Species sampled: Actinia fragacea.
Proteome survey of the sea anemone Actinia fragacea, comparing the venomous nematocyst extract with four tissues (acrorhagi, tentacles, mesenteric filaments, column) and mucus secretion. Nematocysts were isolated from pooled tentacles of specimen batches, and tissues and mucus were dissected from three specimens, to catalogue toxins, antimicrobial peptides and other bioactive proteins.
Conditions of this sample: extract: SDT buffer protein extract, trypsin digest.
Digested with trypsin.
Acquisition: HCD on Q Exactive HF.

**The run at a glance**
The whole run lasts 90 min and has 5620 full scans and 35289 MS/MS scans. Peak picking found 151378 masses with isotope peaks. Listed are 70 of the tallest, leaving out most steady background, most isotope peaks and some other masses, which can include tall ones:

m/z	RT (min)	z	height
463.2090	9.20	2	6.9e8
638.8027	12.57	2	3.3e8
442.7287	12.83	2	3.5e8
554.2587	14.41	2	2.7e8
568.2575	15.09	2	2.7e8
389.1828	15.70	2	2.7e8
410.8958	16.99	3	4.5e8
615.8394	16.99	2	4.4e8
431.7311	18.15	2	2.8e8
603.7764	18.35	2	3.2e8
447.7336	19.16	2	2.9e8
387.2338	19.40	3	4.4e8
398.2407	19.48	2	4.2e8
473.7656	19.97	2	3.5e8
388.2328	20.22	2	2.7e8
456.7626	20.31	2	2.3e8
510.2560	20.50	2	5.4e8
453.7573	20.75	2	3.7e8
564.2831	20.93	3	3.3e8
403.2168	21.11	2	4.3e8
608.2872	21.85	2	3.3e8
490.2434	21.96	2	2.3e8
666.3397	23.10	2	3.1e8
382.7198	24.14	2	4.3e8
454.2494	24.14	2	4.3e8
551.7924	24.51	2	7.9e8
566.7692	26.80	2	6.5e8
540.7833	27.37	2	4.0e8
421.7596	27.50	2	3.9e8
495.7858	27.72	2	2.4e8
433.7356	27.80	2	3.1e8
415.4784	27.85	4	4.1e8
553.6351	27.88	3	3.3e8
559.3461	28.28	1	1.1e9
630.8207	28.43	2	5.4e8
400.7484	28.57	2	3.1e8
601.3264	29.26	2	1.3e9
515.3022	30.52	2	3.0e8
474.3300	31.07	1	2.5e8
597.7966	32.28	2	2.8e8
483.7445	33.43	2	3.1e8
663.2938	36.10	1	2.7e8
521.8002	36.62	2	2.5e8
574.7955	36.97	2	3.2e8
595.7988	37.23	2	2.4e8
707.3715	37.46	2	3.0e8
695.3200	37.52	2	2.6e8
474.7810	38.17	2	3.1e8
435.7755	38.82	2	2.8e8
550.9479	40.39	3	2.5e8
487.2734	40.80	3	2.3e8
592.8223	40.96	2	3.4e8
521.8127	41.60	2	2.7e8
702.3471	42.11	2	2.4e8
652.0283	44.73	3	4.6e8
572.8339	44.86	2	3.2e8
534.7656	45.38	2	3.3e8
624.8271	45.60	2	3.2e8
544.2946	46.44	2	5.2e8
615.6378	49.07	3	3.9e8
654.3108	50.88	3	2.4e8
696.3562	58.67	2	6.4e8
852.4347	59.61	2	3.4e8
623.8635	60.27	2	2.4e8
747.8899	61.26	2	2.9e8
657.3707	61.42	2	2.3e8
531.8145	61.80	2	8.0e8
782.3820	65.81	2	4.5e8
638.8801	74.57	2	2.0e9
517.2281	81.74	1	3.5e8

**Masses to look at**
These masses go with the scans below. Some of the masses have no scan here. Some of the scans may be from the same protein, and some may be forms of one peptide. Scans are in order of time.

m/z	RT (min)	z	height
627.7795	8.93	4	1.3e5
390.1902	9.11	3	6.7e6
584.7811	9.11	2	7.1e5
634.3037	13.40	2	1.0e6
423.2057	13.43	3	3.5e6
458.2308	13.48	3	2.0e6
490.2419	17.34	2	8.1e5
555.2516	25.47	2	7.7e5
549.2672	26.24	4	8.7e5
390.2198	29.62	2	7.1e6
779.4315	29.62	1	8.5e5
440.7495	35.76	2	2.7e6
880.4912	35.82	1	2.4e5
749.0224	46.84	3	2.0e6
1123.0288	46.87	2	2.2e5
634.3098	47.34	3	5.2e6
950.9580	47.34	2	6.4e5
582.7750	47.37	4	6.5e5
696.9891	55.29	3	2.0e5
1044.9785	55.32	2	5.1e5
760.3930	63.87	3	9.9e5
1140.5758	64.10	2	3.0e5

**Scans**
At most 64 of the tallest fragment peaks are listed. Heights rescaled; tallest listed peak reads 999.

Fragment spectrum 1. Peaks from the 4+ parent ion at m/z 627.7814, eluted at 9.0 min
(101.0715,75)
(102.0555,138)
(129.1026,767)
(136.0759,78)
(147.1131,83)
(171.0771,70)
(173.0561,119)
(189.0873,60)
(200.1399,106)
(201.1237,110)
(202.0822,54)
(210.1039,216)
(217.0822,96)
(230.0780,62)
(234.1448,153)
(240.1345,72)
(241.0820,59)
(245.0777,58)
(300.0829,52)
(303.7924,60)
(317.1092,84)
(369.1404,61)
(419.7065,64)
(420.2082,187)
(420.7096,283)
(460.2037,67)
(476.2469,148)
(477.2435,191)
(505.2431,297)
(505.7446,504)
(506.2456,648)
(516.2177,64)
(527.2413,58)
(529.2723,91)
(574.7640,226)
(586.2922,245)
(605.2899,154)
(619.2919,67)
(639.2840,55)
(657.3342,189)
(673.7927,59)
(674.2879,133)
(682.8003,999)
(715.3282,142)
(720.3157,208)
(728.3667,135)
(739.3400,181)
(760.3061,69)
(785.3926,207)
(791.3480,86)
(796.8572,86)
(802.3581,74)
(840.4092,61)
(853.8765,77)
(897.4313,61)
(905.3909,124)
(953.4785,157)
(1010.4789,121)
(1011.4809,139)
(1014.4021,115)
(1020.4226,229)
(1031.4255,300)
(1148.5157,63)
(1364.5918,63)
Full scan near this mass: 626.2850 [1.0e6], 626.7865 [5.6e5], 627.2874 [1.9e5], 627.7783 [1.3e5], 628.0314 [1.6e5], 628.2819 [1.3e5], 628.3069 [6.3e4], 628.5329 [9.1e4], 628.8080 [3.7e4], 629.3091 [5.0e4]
Peak labels: no assignments
Best candidate: none found

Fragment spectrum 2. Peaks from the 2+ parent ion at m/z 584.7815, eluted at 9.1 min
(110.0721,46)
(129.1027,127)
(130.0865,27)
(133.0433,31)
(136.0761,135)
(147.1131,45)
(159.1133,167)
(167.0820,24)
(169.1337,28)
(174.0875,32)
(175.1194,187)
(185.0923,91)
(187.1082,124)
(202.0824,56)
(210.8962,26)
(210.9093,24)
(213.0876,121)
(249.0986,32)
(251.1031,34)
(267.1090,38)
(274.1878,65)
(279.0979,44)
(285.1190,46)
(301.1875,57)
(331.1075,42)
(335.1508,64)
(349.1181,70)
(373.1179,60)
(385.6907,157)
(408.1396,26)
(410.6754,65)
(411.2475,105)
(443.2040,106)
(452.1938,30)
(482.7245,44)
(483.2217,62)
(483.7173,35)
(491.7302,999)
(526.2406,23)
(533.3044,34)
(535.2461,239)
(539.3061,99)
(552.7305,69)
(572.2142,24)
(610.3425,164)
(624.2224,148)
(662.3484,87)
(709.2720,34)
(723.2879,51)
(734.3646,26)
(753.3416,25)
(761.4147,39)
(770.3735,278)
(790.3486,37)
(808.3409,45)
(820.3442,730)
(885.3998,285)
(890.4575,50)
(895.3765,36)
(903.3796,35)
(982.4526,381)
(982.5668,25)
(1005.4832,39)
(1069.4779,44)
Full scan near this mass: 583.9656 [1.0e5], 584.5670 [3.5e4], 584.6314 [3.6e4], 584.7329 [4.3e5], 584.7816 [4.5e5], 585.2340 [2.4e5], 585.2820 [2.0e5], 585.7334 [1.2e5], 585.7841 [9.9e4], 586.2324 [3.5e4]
Peak labels: imm. H at 110.0721; imm. C(cam) at 133.0433; a2 at 159.1133; int(SP-H2O) at 167.0820; y1 at 175.1194; int(SP) at 185.0923; b2 at 187.1082; int(PD) at 213.0876; y2 at 274.1878; int(PDC[Carbamidomethyl]) at 373.1179; y6^2 at 385.6907; y3 at 411.2475; y7^2 at 443.2040; y8-H2O^2 at 482.7245; y8-NH3^2 at 483.2217; y8^2 at 491.7302; y9-H2O^2 at 526.2406; y9^2 at 535.2461; y4 at 539.3061; int(PDC[Carbamidomethyl]AQ) at 572.2142; y5 at 610.3425; int(PDC[Carbamidomethyl]AQH) at 709.2720; y6-NH3 at 753.3416; y6 at 770.3735; y7 at 885.3998; b8 at 895.3765; y8 at 982.4526; y9 at 1069.4779
Best candidate: VSPDC[Carbamidomethyl]AQHVR [0.99]
Probable co-eluting peptide: NSM[Oxidation]PVC[Carbamidomethyl]EC[Carbamidomethyl]R [z=2] - b2 at 202.0824; y2 at 335.1508; b3 at 349.1181; y4 at 624.2224; y5 at 723.2879; y6 at 820.3442

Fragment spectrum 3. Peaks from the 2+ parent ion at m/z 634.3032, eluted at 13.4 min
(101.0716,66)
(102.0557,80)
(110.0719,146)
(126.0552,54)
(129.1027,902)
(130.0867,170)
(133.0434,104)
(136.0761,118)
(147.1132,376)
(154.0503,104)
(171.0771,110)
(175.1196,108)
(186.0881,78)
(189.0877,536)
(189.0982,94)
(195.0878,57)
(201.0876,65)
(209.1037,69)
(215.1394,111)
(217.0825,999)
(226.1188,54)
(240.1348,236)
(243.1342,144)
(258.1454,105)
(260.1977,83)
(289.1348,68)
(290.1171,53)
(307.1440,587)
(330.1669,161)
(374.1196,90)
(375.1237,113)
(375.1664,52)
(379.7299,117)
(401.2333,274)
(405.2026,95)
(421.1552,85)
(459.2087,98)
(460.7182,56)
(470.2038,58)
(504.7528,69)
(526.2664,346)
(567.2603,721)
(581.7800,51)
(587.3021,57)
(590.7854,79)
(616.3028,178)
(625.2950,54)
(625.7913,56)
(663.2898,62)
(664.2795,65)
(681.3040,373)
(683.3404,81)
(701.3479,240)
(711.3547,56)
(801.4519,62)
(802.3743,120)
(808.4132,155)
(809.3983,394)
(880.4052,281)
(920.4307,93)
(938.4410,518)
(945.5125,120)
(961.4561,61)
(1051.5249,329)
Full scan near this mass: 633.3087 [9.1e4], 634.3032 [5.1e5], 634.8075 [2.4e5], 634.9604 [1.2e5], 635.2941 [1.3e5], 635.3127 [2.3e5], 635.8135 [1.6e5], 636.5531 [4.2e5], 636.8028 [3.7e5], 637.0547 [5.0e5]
Peak labels: imm. E at 102.0557; y1-H2O at 129.1027; y1-NH3 at 130.0867; imm. C(cam) at 133.0434; imm. Y at 136.0761; y1 at 147.1132; a2 at 189.0877; int(EI-CO) at 215.1394; b2 at 217.0825; int(EK-H2O) at 240.1348; int(EI) at 243.1342; int(EK) at 258.1454; y2-H2O at 289.1348; y2-NH3 at 290.1171; y2 at 307.1440; b3 at 330.1669; int(NPY) at 375.1664; y6^2 at 405.2026; int(PYC[Carbamidomethyl]) at 421.1552; b4 at 459.2087; y7-H2O^2 at 460.7182; y3 at 470.2038; y8^2 at 526.2664; y4 at 567.2603; y9-H2O^2 at 581.7800; b5 at 587.3021; y9^2 at 590.7854; precursor-H2O^2 at 625.2950; precursor-NH3^2 at 625.7913; y5-NH3 at 664.2795; y5 at 681.3040; b6-H2O at 683.3404; b6 at 701.3479; y6 at 809.3983; y7-H2O at 920.4307; y7 at 938.4410; b8 at 961.4561; y8 at 1051.5249
Best candidate: SEIEKNPYC[Carbamidomethyl]K [0.99]

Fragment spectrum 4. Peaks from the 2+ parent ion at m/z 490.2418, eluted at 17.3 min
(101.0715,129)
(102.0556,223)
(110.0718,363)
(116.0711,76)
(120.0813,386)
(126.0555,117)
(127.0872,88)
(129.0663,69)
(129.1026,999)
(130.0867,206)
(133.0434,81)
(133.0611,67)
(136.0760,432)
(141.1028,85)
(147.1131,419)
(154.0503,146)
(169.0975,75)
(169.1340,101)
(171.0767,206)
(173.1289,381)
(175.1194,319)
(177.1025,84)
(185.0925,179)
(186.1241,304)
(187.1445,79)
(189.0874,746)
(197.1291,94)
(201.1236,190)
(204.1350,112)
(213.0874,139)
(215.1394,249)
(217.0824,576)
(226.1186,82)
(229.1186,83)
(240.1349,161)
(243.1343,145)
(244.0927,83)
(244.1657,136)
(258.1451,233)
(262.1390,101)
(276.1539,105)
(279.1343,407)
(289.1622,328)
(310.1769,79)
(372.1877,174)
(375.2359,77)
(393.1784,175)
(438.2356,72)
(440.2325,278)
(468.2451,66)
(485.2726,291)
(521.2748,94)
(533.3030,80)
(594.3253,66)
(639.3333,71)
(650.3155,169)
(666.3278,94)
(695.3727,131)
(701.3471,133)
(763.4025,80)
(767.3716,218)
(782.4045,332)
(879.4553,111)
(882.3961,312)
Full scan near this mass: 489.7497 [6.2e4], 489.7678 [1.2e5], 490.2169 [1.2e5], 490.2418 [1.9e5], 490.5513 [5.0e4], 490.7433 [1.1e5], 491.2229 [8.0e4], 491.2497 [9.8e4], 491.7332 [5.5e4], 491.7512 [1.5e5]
Compared with scan 3, the neutral mass is about 288.12 Da lighter. The peaks in common include scan 3's b2 and b6. Shifted by that mass: that scan's y4 to 279.1343 (y2 here), y5 to 393.1784 (y3 here), y6 to 521.2748 (y4 here), y7 to 650.3155 (y5 here), y8 to 763.4025 (y6 here).
Peak labels: imm. E at 102.0556; imm. Y at 136.0760; a2 at 189.0874; b2 at 217.0824; y2 at 279.1343; int(EKN) at 372.1877; y3 at 393.1784; int(IEKN) at 485.2726; y4 at 521.2748; y5 at 650.3155; b6 at 701.3471; y6 at 763.4025
Best candidate: SEIEKNPY [0.99]

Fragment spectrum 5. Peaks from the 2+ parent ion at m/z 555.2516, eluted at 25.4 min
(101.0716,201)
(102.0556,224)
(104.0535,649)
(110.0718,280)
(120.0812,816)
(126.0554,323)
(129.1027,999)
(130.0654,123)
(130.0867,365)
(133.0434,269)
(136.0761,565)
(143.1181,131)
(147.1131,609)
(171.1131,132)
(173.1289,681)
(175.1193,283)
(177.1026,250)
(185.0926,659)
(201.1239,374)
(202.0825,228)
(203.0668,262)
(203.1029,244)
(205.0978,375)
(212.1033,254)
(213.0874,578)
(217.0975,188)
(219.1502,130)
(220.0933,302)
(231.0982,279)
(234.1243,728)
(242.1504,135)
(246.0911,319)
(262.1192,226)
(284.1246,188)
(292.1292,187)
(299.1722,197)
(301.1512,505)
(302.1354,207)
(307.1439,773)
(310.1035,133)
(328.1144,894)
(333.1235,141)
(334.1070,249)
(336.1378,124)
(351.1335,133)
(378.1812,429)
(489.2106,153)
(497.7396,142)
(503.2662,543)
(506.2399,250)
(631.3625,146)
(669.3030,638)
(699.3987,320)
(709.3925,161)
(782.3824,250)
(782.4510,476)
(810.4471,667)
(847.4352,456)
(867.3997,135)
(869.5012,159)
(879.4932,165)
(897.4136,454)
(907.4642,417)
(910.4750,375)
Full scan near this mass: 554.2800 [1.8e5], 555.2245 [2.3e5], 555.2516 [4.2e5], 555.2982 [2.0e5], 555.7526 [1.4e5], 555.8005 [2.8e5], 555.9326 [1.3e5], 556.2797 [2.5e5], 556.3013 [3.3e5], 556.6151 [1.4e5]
Peak labels: imm. Q at 101.0716; y1-H2O at 129.1027; y1-NH3 at 130.0867; imm. C(cam) at 133.0434; imm. Y at 136.0761; y1 at 147.1131; a2 at 185.0926; b2 at 213.0874; y2 at 307.1439; b3-H2O at 310.1035; b3 at 328.1144; y3 at 378.1812; y4-NH3 at 489.2106; y8^2 at 497.7396; y4 at 506.2399; y5 at 669.3030; y6 at 782.3824; y7 at 897.4136
Best candidate: DPDLYQAC[Carbamidomethyl]K [0.99]

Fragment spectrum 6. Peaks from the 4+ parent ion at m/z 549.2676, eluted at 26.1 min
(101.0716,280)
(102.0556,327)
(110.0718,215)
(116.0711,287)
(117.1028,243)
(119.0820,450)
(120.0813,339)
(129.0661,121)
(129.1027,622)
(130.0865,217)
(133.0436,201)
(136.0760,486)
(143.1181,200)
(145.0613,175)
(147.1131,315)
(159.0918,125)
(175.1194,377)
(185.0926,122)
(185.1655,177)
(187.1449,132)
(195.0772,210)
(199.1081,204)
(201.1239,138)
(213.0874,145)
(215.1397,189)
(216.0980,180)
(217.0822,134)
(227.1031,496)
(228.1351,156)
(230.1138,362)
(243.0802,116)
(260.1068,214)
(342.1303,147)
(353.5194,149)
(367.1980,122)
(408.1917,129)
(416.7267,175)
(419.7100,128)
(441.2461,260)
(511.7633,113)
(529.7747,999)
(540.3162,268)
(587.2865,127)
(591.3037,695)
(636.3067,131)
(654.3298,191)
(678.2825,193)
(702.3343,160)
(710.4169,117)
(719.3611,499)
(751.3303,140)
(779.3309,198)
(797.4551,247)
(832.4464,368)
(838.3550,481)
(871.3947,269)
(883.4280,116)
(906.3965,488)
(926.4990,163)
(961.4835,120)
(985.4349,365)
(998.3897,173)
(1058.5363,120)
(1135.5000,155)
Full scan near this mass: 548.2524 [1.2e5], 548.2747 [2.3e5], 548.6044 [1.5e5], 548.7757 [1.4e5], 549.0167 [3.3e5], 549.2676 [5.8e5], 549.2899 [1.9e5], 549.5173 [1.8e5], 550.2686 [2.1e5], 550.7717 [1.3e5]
Peak labels: imm. Q at 101.0716; imm. E at 102.0556; imm. C(cam) at 133.0436; imm. Y at 136.0760; y1 at 175.1194; b2-NH3 at 213.0874; b2 at 230.1138; int(DPE) at 342.1303; y9^3 at 353.5194; y7^2 at 416.7267; y9^2 at 529.7747; y10^2 at 587.2865; y5 at 591.3037; y6-NH3 at 702.3343; y6 at 719.3611; b6 at 779.3309; y7 at 832.4464; y8 at 961.4835; y9 at 1058.5363; b9 at 1135.5000
Best candidate: TQYRDDQLDPELQGAC[Carbamidomethyl]KR with an M+1 precursor [0.99]

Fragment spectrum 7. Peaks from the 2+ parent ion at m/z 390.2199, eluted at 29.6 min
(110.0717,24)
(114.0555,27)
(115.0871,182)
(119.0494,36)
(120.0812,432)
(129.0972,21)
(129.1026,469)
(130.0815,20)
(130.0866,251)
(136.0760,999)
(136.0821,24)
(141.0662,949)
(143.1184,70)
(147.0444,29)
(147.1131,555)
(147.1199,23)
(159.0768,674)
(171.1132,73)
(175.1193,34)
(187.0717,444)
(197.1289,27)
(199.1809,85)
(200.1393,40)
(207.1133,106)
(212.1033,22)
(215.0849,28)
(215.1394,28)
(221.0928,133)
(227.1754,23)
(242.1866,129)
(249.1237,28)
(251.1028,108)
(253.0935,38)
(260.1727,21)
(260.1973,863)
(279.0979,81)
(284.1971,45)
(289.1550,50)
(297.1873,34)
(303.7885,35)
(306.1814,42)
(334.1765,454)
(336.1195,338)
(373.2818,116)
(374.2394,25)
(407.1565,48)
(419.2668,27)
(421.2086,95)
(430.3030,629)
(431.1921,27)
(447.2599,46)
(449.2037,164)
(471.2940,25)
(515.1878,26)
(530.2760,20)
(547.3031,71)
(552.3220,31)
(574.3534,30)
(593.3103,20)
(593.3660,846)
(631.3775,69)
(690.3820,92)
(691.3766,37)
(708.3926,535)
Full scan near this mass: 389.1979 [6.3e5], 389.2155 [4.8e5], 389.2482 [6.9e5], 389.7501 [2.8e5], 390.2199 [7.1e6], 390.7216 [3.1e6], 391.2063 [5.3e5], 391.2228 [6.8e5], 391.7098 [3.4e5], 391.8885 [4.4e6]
Peak labels: y1-H2O at 129.1026; y1-NH3 at 130.0866; imm. Y at 136.0760; int(GI-CO) at 143.1184; y1 at 147.1131; a2 at 159.0768; int(GI) at 171.1132; b2 at 187.0717; int(IL-CO) at 199.1809; int(YG) at 221.0928; int(IL) at 227.1754; y2-H2O at 242.1866; int(DY-CO) at 251.1028; y2 at 260.1973; int(DY) at 279.0979; int(GIL) at 284.1971; y5^2 at 297.1873; int(YGI) at 334.1765; int(DYG) at 336.1195; y3 at 373.2818; b4 at 407.1565; y4 at 430.3030; int(YGIL) at 447.2599; int(DYGI) at 449.2037; y5 at 593.3660; y6-H2O at 690.3820; y6 at 708.3926
Best candidate: ADYGILK [0.99]

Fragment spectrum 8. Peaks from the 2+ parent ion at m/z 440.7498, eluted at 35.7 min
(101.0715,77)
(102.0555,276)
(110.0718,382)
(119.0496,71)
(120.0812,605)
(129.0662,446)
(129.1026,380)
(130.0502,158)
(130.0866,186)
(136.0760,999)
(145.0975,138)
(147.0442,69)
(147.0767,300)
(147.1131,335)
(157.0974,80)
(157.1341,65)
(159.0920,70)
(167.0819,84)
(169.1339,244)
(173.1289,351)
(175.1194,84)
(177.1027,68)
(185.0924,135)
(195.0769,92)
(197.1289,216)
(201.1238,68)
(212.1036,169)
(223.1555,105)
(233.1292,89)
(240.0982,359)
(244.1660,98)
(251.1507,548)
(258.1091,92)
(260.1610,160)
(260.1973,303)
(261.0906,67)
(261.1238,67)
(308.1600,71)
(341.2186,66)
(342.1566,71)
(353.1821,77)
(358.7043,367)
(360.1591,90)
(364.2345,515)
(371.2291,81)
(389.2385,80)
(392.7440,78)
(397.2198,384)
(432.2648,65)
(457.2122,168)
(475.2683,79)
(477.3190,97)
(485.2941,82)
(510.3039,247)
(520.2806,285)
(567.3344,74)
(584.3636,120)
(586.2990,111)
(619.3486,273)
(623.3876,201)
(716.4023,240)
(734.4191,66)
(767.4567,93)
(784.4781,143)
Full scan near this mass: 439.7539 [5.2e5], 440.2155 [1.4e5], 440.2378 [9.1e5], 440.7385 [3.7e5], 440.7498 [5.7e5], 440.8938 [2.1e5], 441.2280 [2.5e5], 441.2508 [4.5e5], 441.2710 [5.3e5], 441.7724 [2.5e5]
Peak labels: imm. Q at 101.0715; a1 at 102.0555; imm. H at 110.0718; y1-H2O at 129.0662; y1-NH3 at 130.0502; y1 at 147.0767; b2-H2O at 240.0982; b2 at 258.1091; y2 at 260.1610; b3-H2O at 353.1821; b6-H2O^2 at 358.7043; int(LLH) at 364.2345; y3 at 397.2198; int(LLHL) at 477.3190; y4 at 510.3039; y5 at 623.3876; b6 at 734.4191
Best candidate: EQLLHLQ [0.98]

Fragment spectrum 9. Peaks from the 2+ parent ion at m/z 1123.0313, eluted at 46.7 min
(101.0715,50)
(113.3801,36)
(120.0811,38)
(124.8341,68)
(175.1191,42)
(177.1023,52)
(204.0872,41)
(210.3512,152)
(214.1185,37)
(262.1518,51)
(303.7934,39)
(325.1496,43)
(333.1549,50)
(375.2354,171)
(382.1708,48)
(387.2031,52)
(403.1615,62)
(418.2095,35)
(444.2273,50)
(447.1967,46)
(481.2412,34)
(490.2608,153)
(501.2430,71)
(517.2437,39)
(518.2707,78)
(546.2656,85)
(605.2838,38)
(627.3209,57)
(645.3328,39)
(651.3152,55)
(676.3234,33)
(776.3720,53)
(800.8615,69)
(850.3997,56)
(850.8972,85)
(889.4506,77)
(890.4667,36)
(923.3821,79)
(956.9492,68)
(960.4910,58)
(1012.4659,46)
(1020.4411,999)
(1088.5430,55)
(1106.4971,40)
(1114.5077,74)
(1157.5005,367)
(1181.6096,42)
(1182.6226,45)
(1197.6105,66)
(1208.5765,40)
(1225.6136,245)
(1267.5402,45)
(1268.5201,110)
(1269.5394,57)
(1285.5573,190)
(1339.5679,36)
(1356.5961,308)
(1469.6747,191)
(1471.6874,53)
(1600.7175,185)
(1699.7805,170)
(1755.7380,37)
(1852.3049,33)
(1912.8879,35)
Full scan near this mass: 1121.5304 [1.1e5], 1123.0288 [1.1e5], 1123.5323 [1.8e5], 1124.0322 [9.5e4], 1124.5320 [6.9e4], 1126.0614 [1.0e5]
Peak labels: imm. Q at 101.0715; imm. F at 120.0811; y1 at 175.1191; a2 at 177.1023; int(GGV) at 214.1185; y2 at 262.1518; b3 at 333.1549; y3 at 375.2354; int(GVVM) at 387.2031; int(MLAQ) at 444.2273; b5 at 447.1967; y4 at 490.2608; a6 at 518.2707; b6 at 546.2656; y5 at 605.2838; b7-H2O at 627.3209; b7 at 645.3328; y6 at 676.3234; b8 at 776.3720; y14^2 at 800.8615; y15^2 at 850.3997; y15^2 M+1 at 850.8972; b9 at 889.4506; y8 at 923.3821; y18^2 at 956.9492; b10 at 960.4910; y19-NH3^2 at 1012.4659; y9 at 1020.4411; b11 at 1088.5430; precursor-NH3^2 at 1114.5077; y10 at 1157.5005; a12 at 1197.6105; b12-NH3 at 1208.5765; b12 at 1225.6136; y11-H2O at 1267.5402; y11-NH3 at 1268.5201; y11 at 1285.5573; y12-NH3 at 1339.5679; y12 at 1356.5961; y13 at 1469.6747; y14 at 1600.7175; y15 at 1699.7805; y18 at 1912.8879
Best candidate: GFQGGVVMLAQHPSC[Carbamidomethyl]ADDISR [0.99]

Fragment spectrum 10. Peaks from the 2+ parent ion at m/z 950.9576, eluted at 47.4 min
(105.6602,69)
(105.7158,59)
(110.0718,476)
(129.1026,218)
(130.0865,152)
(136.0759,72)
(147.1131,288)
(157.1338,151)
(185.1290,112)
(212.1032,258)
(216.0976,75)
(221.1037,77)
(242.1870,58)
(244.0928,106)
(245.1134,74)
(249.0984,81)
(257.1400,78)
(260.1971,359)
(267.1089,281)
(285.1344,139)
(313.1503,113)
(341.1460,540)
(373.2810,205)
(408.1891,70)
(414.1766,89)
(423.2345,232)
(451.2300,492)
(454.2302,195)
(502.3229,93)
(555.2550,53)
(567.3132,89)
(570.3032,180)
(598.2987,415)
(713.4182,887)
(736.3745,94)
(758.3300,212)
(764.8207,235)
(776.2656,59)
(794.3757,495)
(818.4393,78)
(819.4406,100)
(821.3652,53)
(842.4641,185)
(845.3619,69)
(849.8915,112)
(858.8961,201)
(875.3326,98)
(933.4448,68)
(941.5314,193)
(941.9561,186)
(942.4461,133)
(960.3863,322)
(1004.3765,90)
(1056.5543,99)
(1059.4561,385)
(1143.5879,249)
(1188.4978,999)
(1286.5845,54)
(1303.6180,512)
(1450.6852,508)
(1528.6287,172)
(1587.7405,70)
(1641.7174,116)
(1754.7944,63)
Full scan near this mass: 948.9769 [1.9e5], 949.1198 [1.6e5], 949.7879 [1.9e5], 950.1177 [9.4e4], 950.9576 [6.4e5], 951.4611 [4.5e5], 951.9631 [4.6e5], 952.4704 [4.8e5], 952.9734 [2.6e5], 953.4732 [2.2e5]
Peak labels: imm. H at 110.0718; y1-H2O at 129.1026; y1-NH3 at 130.0865; y1 at 147.1131; a2 at 157.1338; b2 at 185.1290; int(PN) at 212.1032; int(NE-CO) at 216.0976; y2-H2O at 242.1870; int(NE) at 244.0928; int(EH-H2O) at 249.0984; int(HF-CO) at 257.1400; y2 at 260.1971; int(EH) at 267.1089; int(HF) at 285.1344; int(EPN) at 341.1460; y3 at 373.2810; int(EHF) at 414.1766; a4 at 423.2345; b4 at 451.2300; int(PNEL) at 454.2302; y4 at 502.3229; int(PNELL) at 567.3132; a5 at 570.3032; b5 at 598.2987; y6 at 713.4182; b6 at 758.3300; b13^2 at 764.8207; y13^2 at 794.3757; b14^2 at 821.3652; y7 at 842.4641; b7 at 845.3619; y14-H2O^2 at 849.8915; y14^2 at 858.8961; y8 at 941.5314; precursor-H2O^2 at 941.9561; precursor-NH3^2 at 942.4461; b8 at 960.3863; y9 at 1056.5543; b9 at 1059.4561; y10 at 1143.5879; b10 at 1188.4978; y11-NH3 at 1286.5845; y11 at 1303.6180; y12 at 1450.6852; b13 at 1528.6287; y13 at 1587.7405; b14 at 1641.7174; b15 at 1754.7944
Best candidate: AIEHFC[Carbamidomethyl]SDVEPNELLK [0.99]

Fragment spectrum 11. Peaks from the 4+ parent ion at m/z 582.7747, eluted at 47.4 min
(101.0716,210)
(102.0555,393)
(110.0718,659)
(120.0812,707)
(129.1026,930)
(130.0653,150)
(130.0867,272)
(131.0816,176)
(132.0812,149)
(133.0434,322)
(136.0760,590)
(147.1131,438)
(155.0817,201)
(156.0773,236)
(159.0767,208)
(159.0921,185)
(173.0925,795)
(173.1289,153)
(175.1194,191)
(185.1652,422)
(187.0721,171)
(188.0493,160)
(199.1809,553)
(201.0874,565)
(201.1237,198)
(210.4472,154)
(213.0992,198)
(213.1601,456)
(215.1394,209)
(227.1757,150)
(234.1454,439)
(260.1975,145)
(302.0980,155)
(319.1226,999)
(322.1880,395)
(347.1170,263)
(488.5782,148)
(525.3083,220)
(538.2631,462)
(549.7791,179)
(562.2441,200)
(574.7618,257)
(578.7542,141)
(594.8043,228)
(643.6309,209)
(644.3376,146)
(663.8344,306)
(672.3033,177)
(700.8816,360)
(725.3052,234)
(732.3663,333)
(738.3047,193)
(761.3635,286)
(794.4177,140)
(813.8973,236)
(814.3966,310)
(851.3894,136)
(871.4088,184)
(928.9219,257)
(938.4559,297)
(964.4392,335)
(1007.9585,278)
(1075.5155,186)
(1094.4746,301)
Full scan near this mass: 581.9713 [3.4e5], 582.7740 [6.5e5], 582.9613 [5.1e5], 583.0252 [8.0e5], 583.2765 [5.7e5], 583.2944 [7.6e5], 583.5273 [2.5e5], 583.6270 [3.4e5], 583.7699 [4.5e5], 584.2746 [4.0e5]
Peak labels: imm. E at 102.0555; imm. H at 110.0718; imm. C(cam) at 133.0434; imm. Y at 136.0760; a2 at 173.0925; y1 at 175.1194; b2 at 201.0874; int(ADD) at 302.0980; y11^3 at 488.5782; y8^2 at 549.7791; y10^2 at 663.8344; y16^3 at 672.3033; y11^2 at 732.3663; y12^2 at 813.8973; y12^2 M+1 at 814.3966; y13^2 at 871.4088; y14^2 at 928.9219; y15^2 at 964.4392; y16^2 at 1007.9585
Best candidate: AELSADDYHLDRPLYYAC[Carbamidomethyl]R [0.99]

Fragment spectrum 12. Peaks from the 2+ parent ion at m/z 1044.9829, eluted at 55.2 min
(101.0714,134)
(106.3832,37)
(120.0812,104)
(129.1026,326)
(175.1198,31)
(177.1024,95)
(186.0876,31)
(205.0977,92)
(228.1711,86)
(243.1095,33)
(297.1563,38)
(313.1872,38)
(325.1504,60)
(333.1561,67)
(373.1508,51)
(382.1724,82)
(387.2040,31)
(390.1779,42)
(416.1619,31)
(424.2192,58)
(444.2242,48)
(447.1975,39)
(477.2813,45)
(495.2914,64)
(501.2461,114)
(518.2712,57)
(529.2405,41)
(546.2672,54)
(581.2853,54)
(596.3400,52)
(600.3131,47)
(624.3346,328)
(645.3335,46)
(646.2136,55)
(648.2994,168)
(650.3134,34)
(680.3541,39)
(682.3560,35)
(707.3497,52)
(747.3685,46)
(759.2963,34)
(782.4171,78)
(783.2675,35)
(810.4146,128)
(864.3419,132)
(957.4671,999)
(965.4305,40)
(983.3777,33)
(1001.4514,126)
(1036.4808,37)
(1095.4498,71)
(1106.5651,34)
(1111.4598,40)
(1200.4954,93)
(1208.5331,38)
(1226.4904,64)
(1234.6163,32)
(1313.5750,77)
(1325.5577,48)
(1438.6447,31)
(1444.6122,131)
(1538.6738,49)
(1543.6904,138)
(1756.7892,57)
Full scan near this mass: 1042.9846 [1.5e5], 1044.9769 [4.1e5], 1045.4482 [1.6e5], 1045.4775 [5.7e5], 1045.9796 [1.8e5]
Compared with scan 9, this peptide measures about 156.10 Da lighter. Shared peaks include scan 9's b3, b5, b6 and b7. Moved by the same mass: that scan's y9 to 864.3419 (y8 here), y12 to 1200.4954 (y11 here), y13 to 1313.5750 (y12 here), y14 to 1444.6122 (y13 here), y15 to 1543.6904 (y14 here).
Peak labels: imm. Q at 101.0714; imm. F at 120.0812; a2 at 177.1024; b2 at 205.0977; int(QGG) at 243.1095; int(LAQ) at 313.1872; b3 at 333.1561; b4-NH3 at 373.1508; int(GVVM) at 387.2040; b4 at 390.1779; int(PSC[Carbamidomethyl]A) at 416.1619; int(MLAQ) at 444.2242; b5 at 447.1975; a6 at 518.2712; b6-NH3 at 529.2405; b6 at 546.2672; b7 at 645.3335; int(PSC[Carbamidomethyl]ADD) at 646.2136; y8 at 864.3419; y9-H2O at 983.3777; y10-H2O at 1111.4598; y11 at 1200.4954; y12 at 1313.5750; y13 at 1444.6122; y14 at 1543.6904; y17 at 1756.7892
Best candidate: GFQGGVVMLAQHPSC[Carbamidomethyl]ADDIS [0.90]

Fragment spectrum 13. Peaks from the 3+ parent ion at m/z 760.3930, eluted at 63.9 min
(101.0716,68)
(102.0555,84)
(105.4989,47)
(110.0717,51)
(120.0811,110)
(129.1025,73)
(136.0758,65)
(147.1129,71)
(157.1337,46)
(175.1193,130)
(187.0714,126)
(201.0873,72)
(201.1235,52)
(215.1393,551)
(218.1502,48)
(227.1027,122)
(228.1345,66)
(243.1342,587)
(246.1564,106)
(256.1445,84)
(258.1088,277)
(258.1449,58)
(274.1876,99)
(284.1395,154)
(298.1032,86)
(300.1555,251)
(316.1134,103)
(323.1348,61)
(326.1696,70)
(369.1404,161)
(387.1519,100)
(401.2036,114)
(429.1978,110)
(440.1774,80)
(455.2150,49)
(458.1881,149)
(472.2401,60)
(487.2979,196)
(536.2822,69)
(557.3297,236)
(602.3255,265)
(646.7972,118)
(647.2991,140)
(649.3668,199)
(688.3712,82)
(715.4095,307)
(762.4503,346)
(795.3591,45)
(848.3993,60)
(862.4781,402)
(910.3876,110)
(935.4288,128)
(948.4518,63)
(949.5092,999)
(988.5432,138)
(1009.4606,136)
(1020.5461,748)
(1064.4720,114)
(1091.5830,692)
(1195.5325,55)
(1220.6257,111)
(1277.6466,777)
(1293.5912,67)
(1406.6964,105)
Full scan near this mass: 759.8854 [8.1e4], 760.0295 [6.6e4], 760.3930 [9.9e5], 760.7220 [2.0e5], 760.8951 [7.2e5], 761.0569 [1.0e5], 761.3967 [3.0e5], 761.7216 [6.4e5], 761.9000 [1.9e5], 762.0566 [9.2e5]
Peak labels: imm. Q at 101.0716; imm. E at 102.0555; imm. H at 110.0717; y1-H2O at 129.1025; y1 at 147.1129; a2 at 157.1337; y2-NH3 at 201.1235; y2 at 218.1502; b3 at 300.1555; b5 at 536.2822; y5 at 557.3297; b6 at 649.3668; y6 at 688.3712; b7 at 762.4503; y7 at 848.3993; y8 at 935.4288; b9 at 988.5432; y9 at 1064.4720
Best candidate: ALDVHLIPEVQESC[Carbamidomethyl]MPELAK [0.90]

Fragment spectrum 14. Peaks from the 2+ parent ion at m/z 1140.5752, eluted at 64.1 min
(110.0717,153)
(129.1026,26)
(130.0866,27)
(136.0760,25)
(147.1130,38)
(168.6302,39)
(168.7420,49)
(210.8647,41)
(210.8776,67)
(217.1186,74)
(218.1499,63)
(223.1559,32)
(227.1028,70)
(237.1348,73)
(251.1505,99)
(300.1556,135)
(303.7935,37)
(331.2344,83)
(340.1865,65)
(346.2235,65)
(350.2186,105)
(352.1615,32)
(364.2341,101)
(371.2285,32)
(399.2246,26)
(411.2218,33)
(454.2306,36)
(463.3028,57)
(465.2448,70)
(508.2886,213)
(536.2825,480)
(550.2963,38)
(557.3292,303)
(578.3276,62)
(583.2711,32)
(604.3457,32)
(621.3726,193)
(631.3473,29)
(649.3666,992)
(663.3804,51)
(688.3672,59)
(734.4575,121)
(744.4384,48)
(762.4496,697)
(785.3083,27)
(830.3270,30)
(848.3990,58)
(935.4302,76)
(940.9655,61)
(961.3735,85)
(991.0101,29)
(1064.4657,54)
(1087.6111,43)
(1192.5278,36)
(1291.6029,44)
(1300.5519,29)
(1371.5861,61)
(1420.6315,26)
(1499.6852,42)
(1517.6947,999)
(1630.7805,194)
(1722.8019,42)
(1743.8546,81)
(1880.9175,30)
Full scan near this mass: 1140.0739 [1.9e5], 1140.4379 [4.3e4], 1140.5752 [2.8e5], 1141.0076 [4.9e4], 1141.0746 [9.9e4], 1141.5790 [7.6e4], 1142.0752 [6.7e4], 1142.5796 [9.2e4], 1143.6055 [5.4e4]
Peak labels: imm. H at 110.0717; y1-H2O at 129.1026; y1-NH3 at 130.0866; y1 at 147.1130; y2 at 218.1499; int(HL-CO) at 223.1559; int(PE) at 227.1028; int(VH) at 237.1348; int(HL) at 251.1505; b3 at 300.1556; y3 at 331.2344; int(IPE) at 340.1865; int(VHL) at 350.2186; int(DVH) at 352.1615; int(HLI) at 364.2341; a4 at 371.2285; b4 at 399.2246; int(PELA) at 411.2218; int(PEVQ) at 454.2306; int(VHLI) at 463.3028; int(LDVH) at 465.2448; a5 at 508.2886; b5 at 536.2825; y5 at 557.3292; int(PEVQE) at 583.2711; a6 at 621.3726; b6-H2O at 631.3473; b6 at 649.3666; y6 at 688.3672; a7 at 734.4575; b7-H2O at 744.4384; b7 at 762.4496; y7 at 848.3990; y8 at 935.4302; y16^2 at 940.9655; y9 at 1064.4657; b10 at 1087.6111; y10 at 1192.5278; y11 at 1291.6029; y12 at 1420.6315; y13-H2O at 1499.6852; y13 at 1517.6947; y14 at 1630.7805; b15 at 1722.8019; y15 at 1743.8546; y16 at 1880.9175
Best candidate: ALDVHLIPEVQESC[Carbamidomethyl]MPELAK with an M+1 precursor [0.99]

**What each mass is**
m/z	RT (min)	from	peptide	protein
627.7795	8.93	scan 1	unknown	-
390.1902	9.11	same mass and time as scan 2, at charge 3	VSPDC[Carbamidomethyl]AQHVR	Golgi apparatus protein 1-like isoform X1 (A0A6P8HIS0)
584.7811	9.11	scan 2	VSPDC[Carbamidomethyl]AQHVR	Golgi apparatus protein 1-like isoform X1 (A0A6P8HIS0)
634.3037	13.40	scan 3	SEIEKNPYC[Carbamidomethyl]K	Golgi apparatus protein 1-like isoform X1 (A0A6P8HIS0)
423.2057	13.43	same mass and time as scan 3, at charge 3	SEIEKNPYC[Carbamidomethyl]K	Golgi apparatus protein 1-like isoform X1 (A0A6P8HIS0)
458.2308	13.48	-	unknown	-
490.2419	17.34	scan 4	SEIEKNPY	Golgi apparatus protein 1-like isoform X1 (A0A6P8HIS0)
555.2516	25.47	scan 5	DPDLYQAC[Carbamidomethyl]K	Golgi apparatus protein 1-like isoform X1 (A0A6P8HIS0)
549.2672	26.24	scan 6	TQYRDDQLDPELQGAC[Carbamidomethyl]KR with an M+1 precursor	Golgi apparatus protein 1-like isoform X1 (A0A6P8HIS0)
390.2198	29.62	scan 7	ADYGILK	Golgi apparatus protein 1-like isoform X1 (A0A6P8HIS0)
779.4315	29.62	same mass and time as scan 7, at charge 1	ADYGILK	Golgi apparatus protein 1-like isoform X1 (A0A6P8HIS0)
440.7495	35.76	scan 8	EQLLHLQ	Golgi apparatus protein 1-like isoform X1 (A0A6P8HIS0)
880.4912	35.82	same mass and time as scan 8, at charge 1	EQLLHLQ	Golgi apparatus protein 1-like isoform X1 (A0A6P8HIS0)
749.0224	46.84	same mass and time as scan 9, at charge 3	GFQGGVVMLAQHPSC[Carbamidomethyl]ADDISR	Golgi apparatus protein 1-like isoform X1 (A0A6P8HIS0)
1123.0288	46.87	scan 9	GFQGGVVMLAQHPSC[Carbamidomethyl]ADDISR	Golgi apparatus protein 1-like isoform X1 (A0A6P8HIS0)
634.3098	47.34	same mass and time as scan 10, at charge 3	AIEHFC[Carbamidomethyl]SDVEPNELLK	Golgi apparatus protein 1-like isoform X1 (A0A6P8HIS0)
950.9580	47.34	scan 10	AIEHFC[Carbamidomethyl]SDVEPNELLK	Golgi apparatus protein 1-like isoform X1 (A0A6P8HIS0)
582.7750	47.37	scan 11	AELSADDYHLDRPLYYAC[Carbamidomethyl]R	Golgi apparatus protein 1-like isoform X1 (A0A6P8HIS0)
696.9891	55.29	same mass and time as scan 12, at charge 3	GFQGGVVMLAQHPSC[Carbamidomethyl]ADDIS	Golgi apparatus protein 1-like isoform X1 (A0A6P8HIS0)
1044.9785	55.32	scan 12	GFQGGVVMLAQHPSC[Carbamidomethyl]ADDIS	Golgi apparatus protein 1-like isoform X1 (A0A6P8HIS0)
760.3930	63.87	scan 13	ALDVHLIPEVQESC[Carbamidomethyl]MPELAK	Golgi apparatus protein 1-like isoform X1 (A0A6P8HIS0)
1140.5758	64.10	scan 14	ALDVHLIPEVQESC[Carbamidomethyl]MPELAK with an M+1 precursor	Golgi apparatus protein 1-like isoform X1 (A0A6P8HIS0)

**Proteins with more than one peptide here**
- Scans 2, 3, 4, 5, 6, 7, 8, 9, 10, 11, 12, 13 and 14: 12 peptides of Golgi apparatus protein 1-like isoform X1 (LOC116292546, A0A6P8HIS0, Actinia tenebrosa). These scans cover residues 88-108, 165-174, 276-294, 345-351, 524-530, 540-548, 586-595, 602-621, 861-876 and 901-918 of its 1141 residues.